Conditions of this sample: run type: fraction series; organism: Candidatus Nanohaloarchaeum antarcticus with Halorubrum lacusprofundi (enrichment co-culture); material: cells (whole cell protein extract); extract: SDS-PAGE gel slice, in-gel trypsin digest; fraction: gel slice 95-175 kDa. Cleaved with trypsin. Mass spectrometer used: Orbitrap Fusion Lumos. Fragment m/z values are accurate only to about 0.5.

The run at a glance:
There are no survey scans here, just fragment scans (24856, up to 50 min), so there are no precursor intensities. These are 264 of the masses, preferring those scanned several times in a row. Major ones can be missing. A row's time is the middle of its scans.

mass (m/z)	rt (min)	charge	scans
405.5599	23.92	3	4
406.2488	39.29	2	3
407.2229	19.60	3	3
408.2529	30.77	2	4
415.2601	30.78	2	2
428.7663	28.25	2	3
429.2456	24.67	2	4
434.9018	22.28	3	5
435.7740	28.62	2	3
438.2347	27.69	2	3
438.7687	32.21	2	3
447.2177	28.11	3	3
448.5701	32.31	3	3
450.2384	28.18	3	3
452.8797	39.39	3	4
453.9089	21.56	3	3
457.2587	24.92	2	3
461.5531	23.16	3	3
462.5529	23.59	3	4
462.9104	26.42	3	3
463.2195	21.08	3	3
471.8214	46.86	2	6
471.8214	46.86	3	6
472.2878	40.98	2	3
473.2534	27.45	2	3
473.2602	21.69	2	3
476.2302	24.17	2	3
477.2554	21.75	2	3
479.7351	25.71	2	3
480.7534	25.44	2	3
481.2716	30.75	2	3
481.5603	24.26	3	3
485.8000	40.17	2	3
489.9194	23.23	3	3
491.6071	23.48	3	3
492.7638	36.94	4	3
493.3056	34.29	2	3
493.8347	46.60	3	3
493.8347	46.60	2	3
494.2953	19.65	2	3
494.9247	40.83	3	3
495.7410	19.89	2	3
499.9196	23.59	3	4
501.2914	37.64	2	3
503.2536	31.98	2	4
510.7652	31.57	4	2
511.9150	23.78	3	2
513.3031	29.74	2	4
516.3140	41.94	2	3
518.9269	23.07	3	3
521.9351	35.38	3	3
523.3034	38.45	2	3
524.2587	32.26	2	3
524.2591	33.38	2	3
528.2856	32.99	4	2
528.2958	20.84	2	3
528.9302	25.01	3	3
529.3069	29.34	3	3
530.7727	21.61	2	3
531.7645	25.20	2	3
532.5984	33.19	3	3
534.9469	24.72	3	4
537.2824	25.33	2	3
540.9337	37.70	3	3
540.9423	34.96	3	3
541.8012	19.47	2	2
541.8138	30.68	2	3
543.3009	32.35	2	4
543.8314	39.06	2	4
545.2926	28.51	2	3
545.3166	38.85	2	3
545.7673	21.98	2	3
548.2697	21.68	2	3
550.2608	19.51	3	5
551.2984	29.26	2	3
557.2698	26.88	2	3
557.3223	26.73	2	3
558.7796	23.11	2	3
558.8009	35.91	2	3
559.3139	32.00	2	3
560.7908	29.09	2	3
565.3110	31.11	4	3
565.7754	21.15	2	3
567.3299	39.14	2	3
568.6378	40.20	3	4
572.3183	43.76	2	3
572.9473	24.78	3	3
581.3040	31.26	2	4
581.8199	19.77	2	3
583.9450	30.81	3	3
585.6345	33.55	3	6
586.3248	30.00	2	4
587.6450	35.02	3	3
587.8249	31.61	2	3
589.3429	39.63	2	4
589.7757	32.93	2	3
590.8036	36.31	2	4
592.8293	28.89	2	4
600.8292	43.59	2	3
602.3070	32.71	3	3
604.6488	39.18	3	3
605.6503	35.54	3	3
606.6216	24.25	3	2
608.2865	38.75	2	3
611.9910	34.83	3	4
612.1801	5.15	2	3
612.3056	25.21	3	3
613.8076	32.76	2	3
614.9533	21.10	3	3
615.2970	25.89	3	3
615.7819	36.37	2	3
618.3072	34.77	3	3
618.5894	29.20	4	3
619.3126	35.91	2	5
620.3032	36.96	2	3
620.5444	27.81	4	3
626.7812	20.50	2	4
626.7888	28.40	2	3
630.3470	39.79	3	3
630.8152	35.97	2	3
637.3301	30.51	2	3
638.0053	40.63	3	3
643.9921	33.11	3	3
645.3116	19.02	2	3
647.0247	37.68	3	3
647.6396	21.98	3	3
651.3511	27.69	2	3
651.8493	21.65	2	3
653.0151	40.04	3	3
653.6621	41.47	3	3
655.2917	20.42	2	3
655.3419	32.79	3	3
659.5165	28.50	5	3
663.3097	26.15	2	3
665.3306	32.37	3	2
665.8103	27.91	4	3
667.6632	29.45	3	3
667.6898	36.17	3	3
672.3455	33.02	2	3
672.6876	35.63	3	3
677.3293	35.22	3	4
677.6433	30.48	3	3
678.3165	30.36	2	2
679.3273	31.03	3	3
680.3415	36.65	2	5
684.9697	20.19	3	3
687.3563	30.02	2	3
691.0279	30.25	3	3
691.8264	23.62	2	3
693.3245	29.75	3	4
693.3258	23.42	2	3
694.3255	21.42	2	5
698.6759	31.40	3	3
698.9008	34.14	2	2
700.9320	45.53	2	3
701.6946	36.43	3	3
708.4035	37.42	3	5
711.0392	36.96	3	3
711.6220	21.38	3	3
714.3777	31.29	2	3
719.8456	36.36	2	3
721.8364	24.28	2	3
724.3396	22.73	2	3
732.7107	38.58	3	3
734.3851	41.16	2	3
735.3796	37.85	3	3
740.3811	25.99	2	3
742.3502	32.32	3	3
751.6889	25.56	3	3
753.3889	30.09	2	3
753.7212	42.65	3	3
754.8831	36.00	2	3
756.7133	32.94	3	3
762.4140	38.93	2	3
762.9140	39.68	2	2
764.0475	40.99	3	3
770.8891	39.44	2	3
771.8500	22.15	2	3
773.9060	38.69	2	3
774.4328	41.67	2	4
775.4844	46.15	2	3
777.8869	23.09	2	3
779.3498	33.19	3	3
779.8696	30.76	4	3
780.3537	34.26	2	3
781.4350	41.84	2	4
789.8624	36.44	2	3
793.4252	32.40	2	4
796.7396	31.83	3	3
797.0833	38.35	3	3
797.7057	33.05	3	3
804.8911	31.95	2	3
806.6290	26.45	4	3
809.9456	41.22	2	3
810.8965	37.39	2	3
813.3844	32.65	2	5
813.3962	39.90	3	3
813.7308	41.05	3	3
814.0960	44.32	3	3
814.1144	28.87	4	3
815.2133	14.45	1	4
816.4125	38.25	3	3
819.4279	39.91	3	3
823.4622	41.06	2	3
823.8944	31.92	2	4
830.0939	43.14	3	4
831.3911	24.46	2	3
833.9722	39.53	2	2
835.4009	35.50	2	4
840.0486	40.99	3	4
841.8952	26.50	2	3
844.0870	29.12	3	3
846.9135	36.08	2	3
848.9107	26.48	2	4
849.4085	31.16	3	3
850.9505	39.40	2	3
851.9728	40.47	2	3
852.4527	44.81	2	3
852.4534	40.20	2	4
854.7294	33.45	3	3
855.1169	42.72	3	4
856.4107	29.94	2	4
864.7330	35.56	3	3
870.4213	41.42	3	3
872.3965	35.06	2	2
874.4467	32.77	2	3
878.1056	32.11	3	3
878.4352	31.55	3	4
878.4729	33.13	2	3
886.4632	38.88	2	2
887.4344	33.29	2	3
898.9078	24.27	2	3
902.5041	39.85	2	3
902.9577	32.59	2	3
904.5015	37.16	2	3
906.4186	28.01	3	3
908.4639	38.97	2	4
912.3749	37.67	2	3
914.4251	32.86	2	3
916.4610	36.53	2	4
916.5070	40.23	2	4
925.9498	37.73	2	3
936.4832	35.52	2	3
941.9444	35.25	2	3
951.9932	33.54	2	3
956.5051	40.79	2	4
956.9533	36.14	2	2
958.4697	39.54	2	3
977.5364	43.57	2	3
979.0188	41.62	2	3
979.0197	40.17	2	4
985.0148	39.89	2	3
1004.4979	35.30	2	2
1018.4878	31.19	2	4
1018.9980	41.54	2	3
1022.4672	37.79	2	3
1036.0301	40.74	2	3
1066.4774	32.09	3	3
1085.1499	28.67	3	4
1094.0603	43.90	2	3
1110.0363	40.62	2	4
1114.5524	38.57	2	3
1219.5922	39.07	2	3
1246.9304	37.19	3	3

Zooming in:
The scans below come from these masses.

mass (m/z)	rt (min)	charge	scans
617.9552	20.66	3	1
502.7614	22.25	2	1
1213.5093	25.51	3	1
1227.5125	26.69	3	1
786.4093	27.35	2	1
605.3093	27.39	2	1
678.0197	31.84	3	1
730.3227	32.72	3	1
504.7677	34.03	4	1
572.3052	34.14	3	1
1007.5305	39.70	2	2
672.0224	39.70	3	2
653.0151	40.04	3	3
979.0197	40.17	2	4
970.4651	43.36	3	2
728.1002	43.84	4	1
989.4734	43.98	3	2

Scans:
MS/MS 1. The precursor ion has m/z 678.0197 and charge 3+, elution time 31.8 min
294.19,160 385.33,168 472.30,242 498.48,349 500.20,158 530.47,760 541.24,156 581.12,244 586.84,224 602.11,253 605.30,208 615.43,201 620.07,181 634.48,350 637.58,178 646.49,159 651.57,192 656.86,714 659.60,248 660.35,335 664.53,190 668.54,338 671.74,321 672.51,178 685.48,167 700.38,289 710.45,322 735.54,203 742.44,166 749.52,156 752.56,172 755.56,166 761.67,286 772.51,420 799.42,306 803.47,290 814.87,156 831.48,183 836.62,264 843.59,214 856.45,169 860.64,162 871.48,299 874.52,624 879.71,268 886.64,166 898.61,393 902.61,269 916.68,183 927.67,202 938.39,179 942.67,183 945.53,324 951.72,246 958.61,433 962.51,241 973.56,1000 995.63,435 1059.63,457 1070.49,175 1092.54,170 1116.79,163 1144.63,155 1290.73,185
Identified fragments: 605.30 [y5]; 742.44 [y6]; 799.42 [y7]; 962.51 [y8]; 1059.63 [y9]; 530.47 [y9²⁺]; 615.43 [y11²⁺]; 902.61 [y16²⁺]; 803.47 [b7]; 874.52 [b8]; 973.56 [b9]; 1070.49 [b10]; 1290.73 [b12]; 856.45 [b8-H2O]
Best match: IDGFRVDAVPYGHM[+15.9949]LVAR, probability 99%

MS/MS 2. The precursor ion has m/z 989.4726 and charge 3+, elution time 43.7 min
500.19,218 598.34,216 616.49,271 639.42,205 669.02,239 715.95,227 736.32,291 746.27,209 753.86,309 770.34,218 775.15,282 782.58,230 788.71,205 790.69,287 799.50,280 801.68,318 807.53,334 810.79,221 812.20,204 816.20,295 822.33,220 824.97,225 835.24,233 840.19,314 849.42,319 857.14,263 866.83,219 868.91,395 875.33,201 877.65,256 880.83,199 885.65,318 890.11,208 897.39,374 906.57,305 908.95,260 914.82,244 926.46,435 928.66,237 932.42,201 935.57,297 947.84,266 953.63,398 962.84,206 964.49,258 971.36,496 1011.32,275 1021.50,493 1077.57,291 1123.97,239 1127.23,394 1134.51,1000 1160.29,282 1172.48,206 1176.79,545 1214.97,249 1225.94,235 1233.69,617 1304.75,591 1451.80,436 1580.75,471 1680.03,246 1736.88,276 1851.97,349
Identified fragments: 906.57 [y7]; 1021.50 [y8]; 1134.51 [y9]; 1233.69 [y10]; 1304.75 [y11]; 1451.80 [y12]; 1580.75 [y13]; 1680.03 [y14]; 1736.88 [y15]; 868.91 [y15²⁺]; 1851.97 [y16]; 926.46 [y16²⁺]; 1225.94 [y22²⁺]; 932.42 [y25³⁺]; 598.34 [b6-H2O]; 799.50 [b8-NH3]; 964.49 [b19-H2O²⁺]
Best match: TATENVVTEAVDGVEFAVLDTDGYTH[+57.0215]R, probability 30%; else TATENVVTEAVDGVEFAVLD[+57.0215]TDGYTHR, probability 25%; else TATENVVTEAVDGVEFAVLDTD[+57.0215]GYTHR, probability 15%
The doubt is over which residue is modified.

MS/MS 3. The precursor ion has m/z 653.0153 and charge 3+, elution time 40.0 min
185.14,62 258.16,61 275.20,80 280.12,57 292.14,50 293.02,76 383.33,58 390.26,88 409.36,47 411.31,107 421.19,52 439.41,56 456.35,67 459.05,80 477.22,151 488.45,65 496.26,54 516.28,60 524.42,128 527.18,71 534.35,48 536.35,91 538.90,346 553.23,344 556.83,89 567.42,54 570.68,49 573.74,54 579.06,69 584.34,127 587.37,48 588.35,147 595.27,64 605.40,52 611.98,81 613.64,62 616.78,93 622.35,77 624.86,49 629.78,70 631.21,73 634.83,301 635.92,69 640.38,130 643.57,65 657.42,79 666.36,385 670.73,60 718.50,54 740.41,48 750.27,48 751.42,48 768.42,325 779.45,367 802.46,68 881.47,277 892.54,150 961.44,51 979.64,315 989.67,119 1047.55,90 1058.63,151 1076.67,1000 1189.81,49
Identified fragments: 275.20 [y2]; 390.26 [y3]; 553.23 [y4]; 666.36 [y5]; 779.45 [y6]; 892.54 [y7]; 979.64 [y8]; 1076.67 [y9]; 538.90 [y9²⁺]; 1189.81 [y10]; 185.14 [b2]; 477.22 [b4]; 640.38 [b5]; 768.42 [b6]; 881.47 [b7]; 258.16 [y2-NH3]; 536.35 [y4-NH3]; 1058.63 [y9-H2O]; 622.35 [b5-H2O]; 1047.55 [b9-H2O]; 524.42 [b9-H2O²⁺]
Best match: LAYEYQIPSILLYDQK, probability 99%

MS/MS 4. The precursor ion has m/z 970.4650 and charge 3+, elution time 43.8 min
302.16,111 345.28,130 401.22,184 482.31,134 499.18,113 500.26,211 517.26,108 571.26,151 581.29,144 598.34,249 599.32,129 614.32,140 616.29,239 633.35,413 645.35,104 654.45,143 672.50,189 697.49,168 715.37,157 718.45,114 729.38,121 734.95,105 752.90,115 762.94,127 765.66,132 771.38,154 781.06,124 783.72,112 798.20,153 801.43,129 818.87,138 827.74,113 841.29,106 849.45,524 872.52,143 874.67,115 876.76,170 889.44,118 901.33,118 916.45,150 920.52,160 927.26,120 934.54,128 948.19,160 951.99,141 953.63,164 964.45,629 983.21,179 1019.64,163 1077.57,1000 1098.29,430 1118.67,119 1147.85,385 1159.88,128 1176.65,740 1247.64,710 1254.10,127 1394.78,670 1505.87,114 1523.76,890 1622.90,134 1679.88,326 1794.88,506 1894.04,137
Identified fragments: 633.35 [y5]; 849.45 [y7]; 964.45 [y8]; 1077.57 [y9]; 1176.65 [y10]; 1247.64 [y11]; 1394.78 [y12]; 1523.76 [y13]; 1622.90 [y14]; 1679.88 [y15]; 1794.88 [y16]; 1894.04 [y17]; 983.21 [y18²⁺]; 1098.29 [y20²⁺]; 1147.85 [y21²⁺]; 765.66 [y21³⁺]; 1254.10 [y23²⁺]; 517.26 [b5]; 616.29 [b6]; 715.37 [b7]; 499.18 [b5-H2O]; 500.26 [b5-NH3]; 598.34 [b6-H2O]; 697.49 [b7-H2O]
Best match: TATENVVTEAVDGVEFAVLDTDGYTHR, probability 99%

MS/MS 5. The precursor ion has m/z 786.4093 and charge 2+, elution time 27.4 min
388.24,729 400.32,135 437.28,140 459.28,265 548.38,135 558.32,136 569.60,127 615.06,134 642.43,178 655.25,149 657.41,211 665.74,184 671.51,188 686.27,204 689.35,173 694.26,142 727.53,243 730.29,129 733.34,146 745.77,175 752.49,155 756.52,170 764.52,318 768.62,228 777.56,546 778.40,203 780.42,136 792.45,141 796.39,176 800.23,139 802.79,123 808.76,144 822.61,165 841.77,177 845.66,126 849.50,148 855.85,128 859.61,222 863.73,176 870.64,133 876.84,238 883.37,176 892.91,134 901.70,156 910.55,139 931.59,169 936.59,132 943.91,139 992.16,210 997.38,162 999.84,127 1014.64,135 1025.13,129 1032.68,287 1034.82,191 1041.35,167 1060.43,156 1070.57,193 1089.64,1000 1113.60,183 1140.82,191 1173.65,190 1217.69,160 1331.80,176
Identified fragments: none made
Best match: not identified

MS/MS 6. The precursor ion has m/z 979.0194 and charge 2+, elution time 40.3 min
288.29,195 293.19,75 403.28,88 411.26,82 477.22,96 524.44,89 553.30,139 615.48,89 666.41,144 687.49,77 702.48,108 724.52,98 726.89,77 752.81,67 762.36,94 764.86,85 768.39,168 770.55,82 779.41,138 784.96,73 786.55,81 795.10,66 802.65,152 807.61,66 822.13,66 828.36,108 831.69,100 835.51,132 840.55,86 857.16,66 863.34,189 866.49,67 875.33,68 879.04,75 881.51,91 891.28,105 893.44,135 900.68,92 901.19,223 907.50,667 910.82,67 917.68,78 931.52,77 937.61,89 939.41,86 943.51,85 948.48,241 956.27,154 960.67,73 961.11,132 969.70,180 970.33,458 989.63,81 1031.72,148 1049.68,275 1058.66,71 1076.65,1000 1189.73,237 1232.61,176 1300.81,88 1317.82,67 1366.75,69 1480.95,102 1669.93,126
The same neutral mass as scan 3, at another charge and at about the same time. Shared peaks include scan 3's b4, b6, b7, y4, y5, y6, y9 and y10.
Identified fragments: 553.30 [y4]; 666.41 [y5]; 779.41 [y6]; 1076.65 [y9]; 1189.73 [y10]; 1317.82 [y11]; 1480.95 [y12]; 477.22 [b4]; 768.39 [b6]; 881.51 [b7]; 762.36 [y6-NH3]; 1058.66 [y9-H2O]; 1300.81 [y11-NH3]; 863.34 [b7-H2O]; 960.67 [b8-H2O]; 970.33 [precursor-H2O²⁺]
Best match: LAYEYQIPSILLYDQK, probability 90%

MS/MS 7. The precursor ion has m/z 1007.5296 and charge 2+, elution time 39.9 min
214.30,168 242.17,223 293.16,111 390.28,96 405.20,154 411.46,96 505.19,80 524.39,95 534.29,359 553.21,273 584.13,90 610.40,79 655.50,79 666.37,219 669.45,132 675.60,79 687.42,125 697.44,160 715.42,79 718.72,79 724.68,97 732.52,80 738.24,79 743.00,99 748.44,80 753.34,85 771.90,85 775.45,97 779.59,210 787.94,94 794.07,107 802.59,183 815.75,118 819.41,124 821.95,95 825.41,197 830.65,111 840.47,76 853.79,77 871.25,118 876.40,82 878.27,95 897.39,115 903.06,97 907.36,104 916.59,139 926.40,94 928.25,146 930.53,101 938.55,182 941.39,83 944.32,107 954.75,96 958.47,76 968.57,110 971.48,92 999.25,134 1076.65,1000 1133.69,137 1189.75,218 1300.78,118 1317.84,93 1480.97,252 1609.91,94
Relative to scan 6, the neutral mass is about 57.02 Da heavier. Recurring here: that scan's y4, y5, y6, y9, y10, y11 and y12. Moved by the same mass: that scan's b4 to 534.29, b6 to 825.41, b7 to 938.55.
Identified fragments: 390.28 [y3]; 553.21 [y4]; 666.37 [y5]; 779.59 [y6]; 1076.65 [y9]; 1189.75 [y10]; 1317.84 [y11]; 1480.97 [y12]; 1609.91 [y13]; 242.17 [b2]; 405.20 [b3]; 534.29 [b4]; 697.44 [b5]; 825.41 [b6]; 938.55 [b7]; 1300.78 [y11-NH3]; 214.30 [a2]; 669.45 [a5]
Best match: [+57.0215]-LAYEYQIPSILLYDQK, probability 75%

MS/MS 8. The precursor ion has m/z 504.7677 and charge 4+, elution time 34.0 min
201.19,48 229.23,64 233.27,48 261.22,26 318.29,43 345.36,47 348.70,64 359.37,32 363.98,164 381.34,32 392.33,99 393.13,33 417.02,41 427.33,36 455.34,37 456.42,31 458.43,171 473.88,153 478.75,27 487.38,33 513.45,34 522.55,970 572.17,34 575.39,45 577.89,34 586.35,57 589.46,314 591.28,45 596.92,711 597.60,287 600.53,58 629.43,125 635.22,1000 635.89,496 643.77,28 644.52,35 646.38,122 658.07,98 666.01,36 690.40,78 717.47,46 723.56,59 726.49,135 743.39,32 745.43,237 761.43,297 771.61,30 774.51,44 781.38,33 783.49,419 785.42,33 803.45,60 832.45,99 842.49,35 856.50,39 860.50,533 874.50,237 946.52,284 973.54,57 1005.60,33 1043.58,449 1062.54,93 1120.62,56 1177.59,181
Relative to scan 1, this peptide measures about 16.00 Da lighter. Shared peaks include scan 1's b7, b8 and b9. Shifted by that mass: scan 1's y5 to 589.46, y6 to 726.49, y7 to 783.49, y8 to 946.52, y9 to 1043.58.
Identified fragments: 345.36 [y3]; 458.43 [y4]; 589.46 [y5]; 726.49 [y6]; 363.98 [y6²⁺]; 783.49 [y7]; 392.33 [y7²⁺]; 946.52 [y8]; 473.88 [y8²⁺]; 1043.58 [y9]; 522.55 [y9²⁺]; 596.92 [y16³⁺]; 635.22 [y17³⁺]; 803.45 [b7]; 874.50 [b8]; 973.54 [b9]; 487.38 [b9²⁺]; 785.42 [b7-H2O]; 856.50 [b8-H2O]; 201.19 [a2]
Best match: IDGFRVDAVPYGHMLVAR, probability 99%

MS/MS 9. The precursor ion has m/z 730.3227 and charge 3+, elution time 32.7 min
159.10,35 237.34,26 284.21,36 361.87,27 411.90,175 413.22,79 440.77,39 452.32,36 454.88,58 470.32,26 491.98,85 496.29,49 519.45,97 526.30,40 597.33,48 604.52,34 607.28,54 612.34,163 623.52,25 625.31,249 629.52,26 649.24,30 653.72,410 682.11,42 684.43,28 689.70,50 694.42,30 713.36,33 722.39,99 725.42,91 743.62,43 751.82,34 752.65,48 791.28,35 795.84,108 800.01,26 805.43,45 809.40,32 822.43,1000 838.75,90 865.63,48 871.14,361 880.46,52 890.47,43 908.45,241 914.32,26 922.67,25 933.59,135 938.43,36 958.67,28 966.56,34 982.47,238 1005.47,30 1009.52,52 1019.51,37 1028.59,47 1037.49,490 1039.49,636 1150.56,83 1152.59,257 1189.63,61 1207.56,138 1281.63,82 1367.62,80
Identified fragments: 452.32 [y3]; 612.34 [y4]; 725.42 [y5]; 822.43 [y6]; 411.90 [y6²⁺]; 982.47 [y7]; 491.98 [y7²⁺]; 1039.49 [y8]; 1152.59 [y9]; 1281.63 [y10]; 933.59 [y15²⁺]; 237.34 [b2]; 496.29 [b5]; 625.31 [b6]; 722.39 [b7]; 361.87 [b7²⁺]; 908.45 [b8]; 454.88 [b8²⁺]; 1037.49 [b9]; 519.45 [b9²⁺]; 1150.56 [b10]; 1207.56 [b11]; 604.52 [b11²⁺]; 1367.62 [b12]; 684.43 [b12²⁺]; 805.43 [y6-NH3]; 607.28 [b6-H2O]; 890.47 [b8-H2O]; 1019.51 [b9-H2O]; 1189.63 [b11-H2O]; 597.33 [a6]; 694.42 [a7]; 880.46 [a8]; 838.75 [y13-H2O²⁺ or y13-NH3²⁺]; 159.10 [imm. W]
Best match: VHSGDEPWELGC[+57.0215]PIC[+57.0215]NYR, probability 99%

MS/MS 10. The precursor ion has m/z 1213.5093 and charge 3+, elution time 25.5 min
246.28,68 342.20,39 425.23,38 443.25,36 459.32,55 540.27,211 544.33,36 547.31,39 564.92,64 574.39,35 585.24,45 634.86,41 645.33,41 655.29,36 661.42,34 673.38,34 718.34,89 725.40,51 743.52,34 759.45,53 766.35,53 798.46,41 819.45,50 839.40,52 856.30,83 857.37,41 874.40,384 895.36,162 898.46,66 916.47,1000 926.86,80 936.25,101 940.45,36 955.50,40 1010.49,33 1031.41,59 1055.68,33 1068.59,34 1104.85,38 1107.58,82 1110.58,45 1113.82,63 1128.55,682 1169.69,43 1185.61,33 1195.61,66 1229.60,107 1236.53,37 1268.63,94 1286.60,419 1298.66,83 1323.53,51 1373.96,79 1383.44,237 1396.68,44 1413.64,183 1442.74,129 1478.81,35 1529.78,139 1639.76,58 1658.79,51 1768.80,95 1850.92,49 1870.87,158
Identified fragments: 246.28 [y2]; 547.31 [y5]; 661.42 [y6]; 718.34 [y7]; 819.45 [y8]; 916.47 [y9]; 1031.41 [y10]; 1128.55 [y11]; 564.92 [y11²⁺]; 1229.60 [y12]; 1286.60 [y13]; 1442.74 [y15]; 1529.78 [y16]; 1658.79 [y17]; 1870.87 [y19]; 936.25 [y19²⁺]; 1113.82 [y22²⁺]; 1383.44 [y27²⁺]; 459.32 [b4]; 574.39 [b5]; 645.33 [b6]; 759.45 [b7]; 874.40 [b8]; 1068.59 [b10]; 1169.69 [b11]; 585.24 [b11²⁺]; 1298.66 [b12]; 1413.64 [b13]; 1768.80 [b16]; 1055.68 [b19²⁺]; 898.46 [y9-H2O]; 1110.58 [y11-H2O]; 1268.63 [y13-H2O]; 856.30 [b8-H2O]; 1396.68 [b13-NH3]
Best match: SNEKDANDPPTEDPEEPDESGVGTPDPTGNGEDAR, probability 99%

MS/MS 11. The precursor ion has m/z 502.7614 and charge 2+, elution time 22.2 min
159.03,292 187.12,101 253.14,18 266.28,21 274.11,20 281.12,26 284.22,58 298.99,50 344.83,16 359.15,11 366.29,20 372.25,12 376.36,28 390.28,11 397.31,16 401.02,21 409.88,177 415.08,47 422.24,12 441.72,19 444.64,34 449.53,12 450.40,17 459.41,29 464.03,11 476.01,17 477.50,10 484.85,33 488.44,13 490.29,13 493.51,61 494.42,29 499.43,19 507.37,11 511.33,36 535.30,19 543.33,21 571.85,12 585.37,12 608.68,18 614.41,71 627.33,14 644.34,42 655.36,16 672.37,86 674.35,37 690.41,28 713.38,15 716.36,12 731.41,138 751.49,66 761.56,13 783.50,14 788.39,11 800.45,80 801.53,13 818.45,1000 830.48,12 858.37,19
Identified fragments: 284.22 [y2]; 511.33 [y4]; 674.35 [y5]; 731.41 [y6]; 366.29 [y6²⁺]; 818.45 [y7]; 409.88 [y7²⁺]; 459.41 [y8²⁺]; 187.12 [b2]; 266.28 [y2-H2O]; 800.45 [y7-H2O]; 159.03 [a2]; 801.53 [y7-H2O+i]
Best match: SVSGYNLHK, probability 99%

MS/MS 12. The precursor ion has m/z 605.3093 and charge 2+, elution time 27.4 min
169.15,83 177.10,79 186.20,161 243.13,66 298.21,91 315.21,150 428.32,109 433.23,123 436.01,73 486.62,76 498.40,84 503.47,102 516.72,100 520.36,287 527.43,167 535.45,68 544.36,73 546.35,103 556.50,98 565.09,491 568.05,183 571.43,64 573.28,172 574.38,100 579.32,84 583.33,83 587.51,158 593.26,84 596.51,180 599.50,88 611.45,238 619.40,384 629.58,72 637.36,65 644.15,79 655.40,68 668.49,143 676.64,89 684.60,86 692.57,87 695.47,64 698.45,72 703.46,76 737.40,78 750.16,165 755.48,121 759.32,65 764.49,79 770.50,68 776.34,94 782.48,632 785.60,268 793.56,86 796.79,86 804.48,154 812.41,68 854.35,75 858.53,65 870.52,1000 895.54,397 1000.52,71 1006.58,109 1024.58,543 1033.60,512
Identified fragments: 433.23 [y5]; 520.36 [y6]; 619.40 [y7]; 782.48 [y8]; 895.54 [y9]; 1024.58 [y10]; 186.20 [b2]; 315.21 [b3]; 428.32 [b4]; 1006.58 [b10]; 764.49 [y8-H2O]; 169.15 [b2-NH3]; 298.21 [b3-NH3]; 573.28 [b5-H2O]; 759.32 [b7-H2O]; 596.51 [precursor-H2O²⁺]
Best match: GQELYVSGTAGK, probability 99%

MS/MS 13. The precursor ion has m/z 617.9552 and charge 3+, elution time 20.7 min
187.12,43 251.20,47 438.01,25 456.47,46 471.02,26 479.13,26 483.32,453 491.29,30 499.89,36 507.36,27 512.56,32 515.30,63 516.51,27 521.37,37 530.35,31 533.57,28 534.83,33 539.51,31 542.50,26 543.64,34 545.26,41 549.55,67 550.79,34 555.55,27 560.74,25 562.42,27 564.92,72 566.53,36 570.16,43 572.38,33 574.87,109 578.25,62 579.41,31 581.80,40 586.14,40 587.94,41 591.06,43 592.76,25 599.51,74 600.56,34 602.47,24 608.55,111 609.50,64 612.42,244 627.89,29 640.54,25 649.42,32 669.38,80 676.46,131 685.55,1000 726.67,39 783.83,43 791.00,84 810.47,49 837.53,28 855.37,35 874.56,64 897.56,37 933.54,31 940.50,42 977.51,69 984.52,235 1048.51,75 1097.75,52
Identified fragments: 483.32 [y4]; 940.50 [y8]; 669.38 [y12²⁺]; 783.83 [y14²⁺]; 574.87 [y15³⁺]; 515.30 [b4]; 572.38 [b5]; 627.89 [b11²⁺]; 685.55 [b12²⁺]; 791.00 [b14²⁺]; 676.46 [b12-H2O²⁺]
Best match: ERNDGSPRPMNDPNPR, probability 99%

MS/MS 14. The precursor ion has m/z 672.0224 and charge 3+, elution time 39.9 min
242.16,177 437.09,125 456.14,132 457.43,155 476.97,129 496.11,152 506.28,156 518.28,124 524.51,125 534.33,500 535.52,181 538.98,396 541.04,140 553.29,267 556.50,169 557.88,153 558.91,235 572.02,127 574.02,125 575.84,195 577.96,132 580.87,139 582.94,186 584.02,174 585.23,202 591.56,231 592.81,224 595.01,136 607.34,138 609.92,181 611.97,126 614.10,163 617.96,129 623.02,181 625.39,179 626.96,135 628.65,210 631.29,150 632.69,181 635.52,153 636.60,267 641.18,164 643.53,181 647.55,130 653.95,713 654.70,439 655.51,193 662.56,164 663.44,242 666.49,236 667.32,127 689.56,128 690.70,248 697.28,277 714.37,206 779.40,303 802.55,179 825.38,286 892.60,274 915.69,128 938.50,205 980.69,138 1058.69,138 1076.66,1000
Against scan 6, this peptide measures about 57.02 Da heavier. Shared peaks include that scan's y4, y6 and y9. Shifted by that mass: scan 6's b4 to 534.33, b6 to 825.38, b7 to 938.50.
Identified fragments: 553.29 [y4]; 779.40 [y6]; 892.60 [y7]; 1076.66 [y9]; 538.98 [y9²⁺]; 242.16 [b2]; 534.33 [b4]; 697.28 [b5]; 825.38 [b6]; 938.50 [b7]; 518.28 [b8²⁺]; 506.28 [a4]; 535.52 [b4+i]
Best match: [+57.0215]-LAYEYQIPSILLYDQK, probability 70%

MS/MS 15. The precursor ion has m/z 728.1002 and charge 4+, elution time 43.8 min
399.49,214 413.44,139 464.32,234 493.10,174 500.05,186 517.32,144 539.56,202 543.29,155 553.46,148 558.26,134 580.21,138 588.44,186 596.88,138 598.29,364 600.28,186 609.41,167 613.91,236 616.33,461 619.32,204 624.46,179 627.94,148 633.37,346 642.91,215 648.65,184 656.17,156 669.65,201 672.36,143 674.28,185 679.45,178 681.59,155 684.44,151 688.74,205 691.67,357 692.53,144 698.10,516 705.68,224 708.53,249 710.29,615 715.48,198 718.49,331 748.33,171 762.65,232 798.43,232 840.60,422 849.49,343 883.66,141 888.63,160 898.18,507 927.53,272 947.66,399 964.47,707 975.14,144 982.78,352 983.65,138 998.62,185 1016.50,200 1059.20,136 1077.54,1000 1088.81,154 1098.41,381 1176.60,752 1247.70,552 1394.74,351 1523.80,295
The same neutral mass as scan 4, at another charge and at about the same time. The peaks in common include scan 4's y8, y9, y10, y11, y12, y13, y18²⁺ and y20²⁺.
Identified fragments: 633.37 [y5]; 748.33 [y6]; 849.49 [y7]; 964.47 [y8]; 1077.54 [y9]; 539.56 [y9²⁺]; 1176.60 [y10]; 1247.70 [y11]; 624.46 [y11²⁺]; 1394.74 [y12]; 698.10 [y12²⁺]; 1523.80 [y13]; 762.65 [y13²⁺]; 840.60 [y15²⁺]; 898.18 [y16²⁺]; 947.66 [y17²⁺]; 982.78 [y18²⁺]; 1098.41 [y20²⁺]; 517.32 [b5]; 616.33 [b6]; 715.48 [b7]; 1016.50 [b10]; 598.29 [b6-H2O]; 927.53 [b9-H2O]; 998.62 [b10-H2O]; 558.26 [y4-H2O or b11²⁺]; 798.43 [b8-H2O or y22³⁺]
Best match: TATENVVTEAVDGVEFAVLDTDGYTHR, probability 99%

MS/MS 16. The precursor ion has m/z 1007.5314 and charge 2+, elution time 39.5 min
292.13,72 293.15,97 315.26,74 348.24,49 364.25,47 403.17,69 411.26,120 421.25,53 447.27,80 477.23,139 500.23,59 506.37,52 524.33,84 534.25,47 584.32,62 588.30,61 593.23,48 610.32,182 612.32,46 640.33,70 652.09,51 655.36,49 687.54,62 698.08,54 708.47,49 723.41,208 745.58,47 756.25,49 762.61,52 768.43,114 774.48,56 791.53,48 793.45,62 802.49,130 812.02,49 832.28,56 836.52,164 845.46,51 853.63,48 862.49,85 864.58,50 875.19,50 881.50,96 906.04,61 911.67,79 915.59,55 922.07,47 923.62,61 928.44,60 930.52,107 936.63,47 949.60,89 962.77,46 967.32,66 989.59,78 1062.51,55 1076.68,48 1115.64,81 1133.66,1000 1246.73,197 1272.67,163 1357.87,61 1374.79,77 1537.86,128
Compared with scan 6, this peptide measures about 57.02 Da heavier. The peaks in common include that scan's b4, b6 and b7. Moved by the same mass: that scan's y4 to 610.32, y5 to 723.41, y6 to 836.52, y9 to 1133.66, y10 to 1246.73.
Identified fragments: 447.27 [y3]; 610.32 [y4]; 723.41 [y5]; 836.52 [y6]; 949.60 [y7]; 1133.66 [y9]; 1246.73 [y10]; 1374.79 [y11]; 1537.86 [y12]; 915.59 [y14²⁺]; 348.24 [b3]; 477.23 [b4]; 640.33 [b5]; 768.43 [b6]; 881.50 [b7]; 593.23 [y4-NH3]; 1115.64 [y9-H2O]; 1357.87 [y11-NH3]; 864.58 [b7-NH3]; 612.32 [a5]; 853.63 [a7]
Best match: LAYEYQIPSILLYD[+57.0215]QK, probability 65%; else LAYEYQIPSILLYDQK[+57.0215], probability 5%
The doubt is over which residue is modified.

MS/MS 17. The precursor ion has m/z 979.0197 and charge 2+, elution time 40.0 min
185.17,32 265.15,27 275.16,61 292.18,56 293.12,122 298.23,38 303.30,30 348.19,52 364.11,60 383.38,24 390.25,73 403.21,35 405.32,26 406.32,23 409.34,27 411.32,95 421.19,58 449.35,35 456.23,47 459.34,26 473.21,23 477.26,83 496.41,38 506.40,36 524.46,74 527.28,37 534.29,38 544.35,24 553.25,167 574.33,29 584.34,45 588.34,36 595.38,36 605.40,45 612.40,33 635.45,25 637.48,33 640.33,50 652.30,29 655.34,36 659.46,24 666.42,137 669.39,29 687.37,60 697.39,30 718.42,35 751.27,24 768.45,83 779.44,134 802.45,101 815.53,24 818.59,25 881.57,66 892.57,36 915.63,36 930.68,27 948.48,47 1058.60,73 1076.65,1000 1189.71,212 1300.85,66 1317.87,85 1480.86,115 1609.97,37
Same precursor as scan 6 and at about the same time. Recurring here: scan 6's b7, y4, y5, y6, y9, y10, y11 and y12.
Identified fragments: 275.16 [y2]; 390.25 [y3]; 553.25 [y4]; 666.42 [y5]; 779.44 [y6]; 892.57 [y7]; 1076.65 [y9]; 1189.71 [y10]; 595.38 [y10²⁺]; 1317.87 [y11]; 659.46 [y11²⁺]; 1480.86 [y12]; 1609.97 [y13]; 185.17 [b2]; 348.19 [b3]; 477.26 [b4]; 640.33 [b5]; 768.45 [b6]; 881.57 [b7]; 1058.60 [y9-H2O]; 1300.85 [y11-NH3]; 459.34 [b4-H2O]; 751.27 [b6-NH3]; 449.35 [a4]; 612.40 [a5]
Best match: LAYEYQIPSILLYDQK, probability 99%

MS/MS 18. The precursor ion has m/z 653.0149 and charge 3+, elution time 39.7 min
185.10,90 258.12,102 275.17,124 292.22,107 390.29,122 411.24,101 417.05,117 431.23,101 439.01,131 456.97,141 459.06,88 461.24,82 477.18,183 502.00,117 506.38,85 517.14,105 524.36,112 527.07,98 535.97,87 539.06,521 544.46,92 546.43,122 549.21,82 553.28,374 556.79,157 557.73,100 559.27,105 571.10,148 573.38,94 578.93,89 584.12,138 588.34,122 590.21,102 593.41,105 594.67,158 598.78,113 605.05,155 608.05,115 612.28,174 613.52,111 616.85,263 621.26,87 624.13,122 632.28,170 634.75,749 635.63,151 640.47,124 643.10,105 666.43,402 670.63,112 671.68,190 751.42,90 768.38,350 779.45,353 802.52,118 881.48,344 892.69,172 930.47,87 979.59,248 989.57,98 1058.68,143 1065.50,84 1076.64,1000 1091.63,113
The same precursor as scan 3 and at about the same time. Recurring here: that scan's y2, y4, y5, y6, y7, y8, y9 and y9²⁺.
Identified fragments: 275.17 [y2]; 553.28 [y4]; 666.43 [y5]; 779.45 [y6]; 892.69 [y7]; 979.59 [y8]; 1076.64 [y9]; 539.06 [y9²⁺]; 185.10 [b2]; 477.18 [b4]; 640.47 [b5]; 768.38 [b6]; 881.48 [b7]; 1065.50 [b9]; 390.29 [y3 or y6²⁺]
Best match: LAYEYQIPSILLYDQK, probability 99%

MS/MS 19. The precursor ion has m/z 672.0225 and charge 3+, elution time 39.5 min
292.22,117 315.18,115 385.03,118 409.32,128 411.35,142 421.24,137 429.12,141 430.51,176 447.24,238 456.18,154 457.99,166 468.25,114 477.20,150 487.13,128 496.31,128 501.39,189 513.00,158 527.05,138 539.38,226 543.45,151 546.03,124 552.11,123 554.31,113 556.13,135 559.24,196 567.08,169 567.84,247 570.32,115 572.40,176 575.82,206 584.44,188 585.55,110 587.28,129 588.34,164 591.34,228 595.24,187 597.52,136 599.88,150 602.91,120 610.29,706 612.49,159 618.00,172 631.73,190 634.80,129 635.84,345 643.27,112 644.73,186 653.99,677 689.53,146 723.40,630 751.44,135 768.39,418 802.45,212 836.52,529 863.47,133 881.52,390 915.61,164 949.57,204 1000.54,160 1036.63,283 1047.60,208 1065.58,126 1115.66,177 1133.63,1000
Relative to scan 17, the neutral mass is about 57.02 Da heavier. Recurring here: that scan's b4, b6 and b7. Shifted by that mass: that scan's y3 to 447.24, y4 to 610.29, y5 to 723.40, y6 to 836.52, y7 to 949.57.
Identified fragments: 447.24 [y3]; 610.29 [y4]; 723.40 [y5]; 836.52 [y6]; 949.57 [y7]; 1036.63 [y8]; 1133.63 [y9]; 915.61 [y14²⁺]; 477.20 [b4]; 768.39 [b6]; 881.52 [b7]; 1065.58 [b9]; 863.47 [b7-H2O]
Best match: LAYEYQIPSILLYD[+57.0215]QK, probability 60%; else LAYEYQIPSILLYDQK[+57.0215], probability 10%
The doubt is over which residue is modified.

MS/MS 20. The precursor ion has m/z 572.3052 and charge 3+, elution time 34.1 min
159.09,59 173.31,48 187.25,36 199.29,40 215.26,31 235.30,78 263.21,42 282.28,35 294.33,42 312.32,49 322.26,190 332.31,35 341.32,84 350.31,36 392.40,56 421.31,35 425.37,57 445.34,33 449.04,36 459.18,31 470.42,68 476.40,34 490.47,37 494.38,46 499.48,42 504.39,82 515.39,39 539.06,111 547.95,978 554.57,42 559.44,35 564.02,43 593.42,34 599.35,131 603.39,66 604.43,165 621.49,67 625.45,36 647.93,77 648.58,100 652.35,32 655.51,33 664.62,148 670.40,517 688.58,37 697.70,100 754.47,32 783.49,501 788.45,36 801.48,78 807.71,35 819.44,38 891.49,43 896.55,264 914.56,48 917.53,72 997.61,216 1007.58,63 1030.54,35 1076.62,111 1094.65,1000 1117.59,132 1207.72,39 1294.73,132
Identified fragments: 341.32 [y3]; 470.42 [y4]; 599.35 [y5]; 670.40 [y6]; 783.49 [y7]; 392.40 [y7²⁺]; 896.55 [y8]; 449.04 [y8²⁺]; 997.61 [y9]; 499.48 [y9²⁺]; 1094.65 [y10]; 547.95 [y10²⁺]; 1207.72 [y11]; 604.43 [y11²⁺]; 1294.73 [y12]; 647.93 [y12²⁺]; 697.70 [y13²⁺]; 807.71 [y15²⁺]; 159.09 [b2]; 322.26 [b3]; 421.31 [b4]; 621.49 [b6]; 819.44 [b8]; 187.25 [y2-NH3]; 652.35 [y6-H2O]; 1076.62 [y10-H2O]; 603.39 [b6-H2O]; 801.48 [b8-H2O]; 914.56 [b9-H2O]; 593.42 [a6]; 539.06 [y10-H2O²⁺ or y15³⁺]
Best match: TGYVSLPTLIAEEHGK, probability 99%

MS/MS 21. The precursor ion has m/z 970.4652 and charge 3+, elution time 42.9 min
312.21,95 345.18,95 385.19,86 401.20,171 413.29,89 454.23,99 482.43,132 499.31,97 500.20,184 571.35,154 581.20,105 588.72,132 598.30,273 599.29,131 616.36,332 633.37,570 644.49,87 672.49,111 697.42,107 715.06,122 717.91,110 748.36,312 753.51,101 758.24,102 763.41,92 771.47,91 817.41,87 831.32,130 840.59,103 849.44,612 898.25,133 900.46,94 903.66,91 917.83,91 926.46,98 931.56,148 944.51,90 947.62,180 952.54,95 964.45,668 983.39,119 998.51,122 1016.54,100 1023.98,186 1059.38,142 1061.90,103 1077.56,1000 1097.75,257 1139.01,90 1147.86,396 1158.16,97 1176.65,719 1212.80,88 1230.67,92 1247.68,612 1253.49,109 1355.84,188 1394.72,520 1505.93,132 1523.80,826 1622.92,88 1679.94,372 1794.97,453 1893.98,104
The same precursor as scan 4. Recurring here: that scan's y12, y13, y14, y15, y16, y17, y18²⁺ and y21²⁺.
Identified fragments: 312.21 [y2]; 413.29 [y3]; 633.37 [y5]; 748.36 [y6]; 849.44 [y7]; 964.45 [y8]; 1077.56 [y9]; 1176.65 [y10]; 1247.68 [y11]; 1394.72 [y12]; 1523.80 [y13]; 1622.92 [y14]; 1679.94 [y15]; 840.59 [y15²⁺]; 1794.97 [y16]; 898.25 [y16²⁺]; 1893.98 [y17]; 947.62 [y17²⁺]; 983.39 [y18²⁺]; 1147.86 [y21²⁺]; 616.36 [b6]; 1016.54 [b10]; 1230.67 [b12]; 644.49 [b13²⁺]; 753.51 [y13-H2O²⁺]; 385.19 [b4-H2O]; 499.31 [b5-H2O]; 598.30 [b6-H2O]; 697.42 [b7-H2O]; 998.51 [b10-H2O]
Best match: TATENVVTEAVDGVEFAVLDTDGYTHR, probability 99%

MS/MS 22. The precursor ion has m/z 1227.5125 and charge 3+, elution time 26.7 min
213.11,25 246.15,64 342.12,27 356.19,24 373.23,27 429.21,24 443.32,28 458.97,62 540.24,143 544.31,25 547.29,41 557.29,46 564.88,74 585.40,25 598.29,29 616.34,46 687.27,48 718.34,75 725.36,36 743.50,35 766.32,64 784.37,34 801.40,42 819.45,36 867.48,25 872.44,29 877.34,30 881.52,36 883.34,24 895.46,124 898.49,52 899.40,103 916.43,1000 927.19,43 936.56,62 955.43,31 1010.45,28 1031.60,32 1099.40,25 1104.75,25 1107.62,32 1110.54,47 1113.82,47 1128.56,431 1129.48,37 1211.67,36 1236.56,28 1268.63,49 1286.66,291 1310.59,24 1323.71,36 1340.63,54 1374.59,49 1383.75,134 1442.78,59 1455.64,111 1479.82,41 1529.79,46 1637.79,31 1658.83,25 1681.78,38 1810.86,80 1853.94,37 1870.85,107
Relative to scan 10, the neutral mass is about 42.01 Da heavier. Recurring here: scan 10's y11, y11²⁺, y13, y15, y16, y17, y19 and y22²⁺. Moved by the same mass: that scan's b5 to 616.34, b6 to 687.27, b12 to 1340.63, b13 to 1455.64, b16 to 1810.86.
Identified fragments: 246.15 [y2]; 547.29 [y5]; 718.34 [y7]; 819.45 [y8]; 1031.60 [y10]; 1128.56 [y11]; 564.88 [y11²⁺]; 1286.66 [y13]; 1442.78 [y15]; 1529.79 [y16]; 1658.83 [y17]; 1870.85 [y19]; 1113.82 [y22²⁺]; 373.23 [b3]; 616.34 [b5]; 687.27 [b6]; 1340.63 [b12]; 1455.64 [b13]; 1681.78 [b15]; 1810.86 [b16]; 356.19 [b3-NH3]; 598.29 [b5-H2O]; 784.37 [b7-NH3]; 899.40 [b8-NH3 or y9-NH3]; 916.43 [y9 or b8]; 1129.48 [y11+i]
Best match: [+42.0106]-SNEKDANDPPTEDPEEPDESGVGTPDPTGNGEDAR, probability 99%

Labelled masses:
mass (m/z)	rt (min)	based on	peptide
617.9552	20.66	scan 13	ERNDGSPRPMNDPNPR
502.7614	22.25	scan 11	SVSGYNLHK
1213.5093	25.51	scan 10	SNEKDANDPPTEDPEEPDESGVGTPDPTGNGEDAR
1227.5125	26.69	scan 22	[+42.0106]-SNEKDANDPPTEDPEEPDESGVGTPDPTGNGEDAR
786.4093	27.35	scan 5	unknown
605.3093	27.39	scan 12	GQELYVSGTAGK
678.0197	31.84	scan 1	IDGFRVDAVPYGHM[+15.9949]LVAR
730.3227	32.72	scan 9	VHSGDEPWELGC[+57.0215]PIC[+57.0215]NYR
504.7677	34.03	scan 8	IDGFRVDAVPYGHMLVAR
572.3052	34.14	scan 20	TGYVSLPTLIAEEHGK
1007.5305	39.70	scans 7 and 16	[+57.0215]-LAYEYQIPSILLYDQK (uncertain)
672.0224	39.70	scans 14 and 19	[+57.0215]-LAYEYQIPSILLYDQK (uncertain)
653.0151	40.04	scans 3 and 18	LAYEYQIPSILLYDQK
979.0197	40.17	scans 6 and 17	LAYEYQIPSILLYDQK
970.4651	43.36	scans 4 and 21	TATENVVTEAVDGVEFAVLDTDGYTHR
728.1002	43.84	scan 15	TATENVVTEAVDGVEFAVLDTDGYTHR
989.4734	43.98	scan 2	TATENVVTEAVDGVEFAVLDTDGYTH[+57.0215]R (only a guess)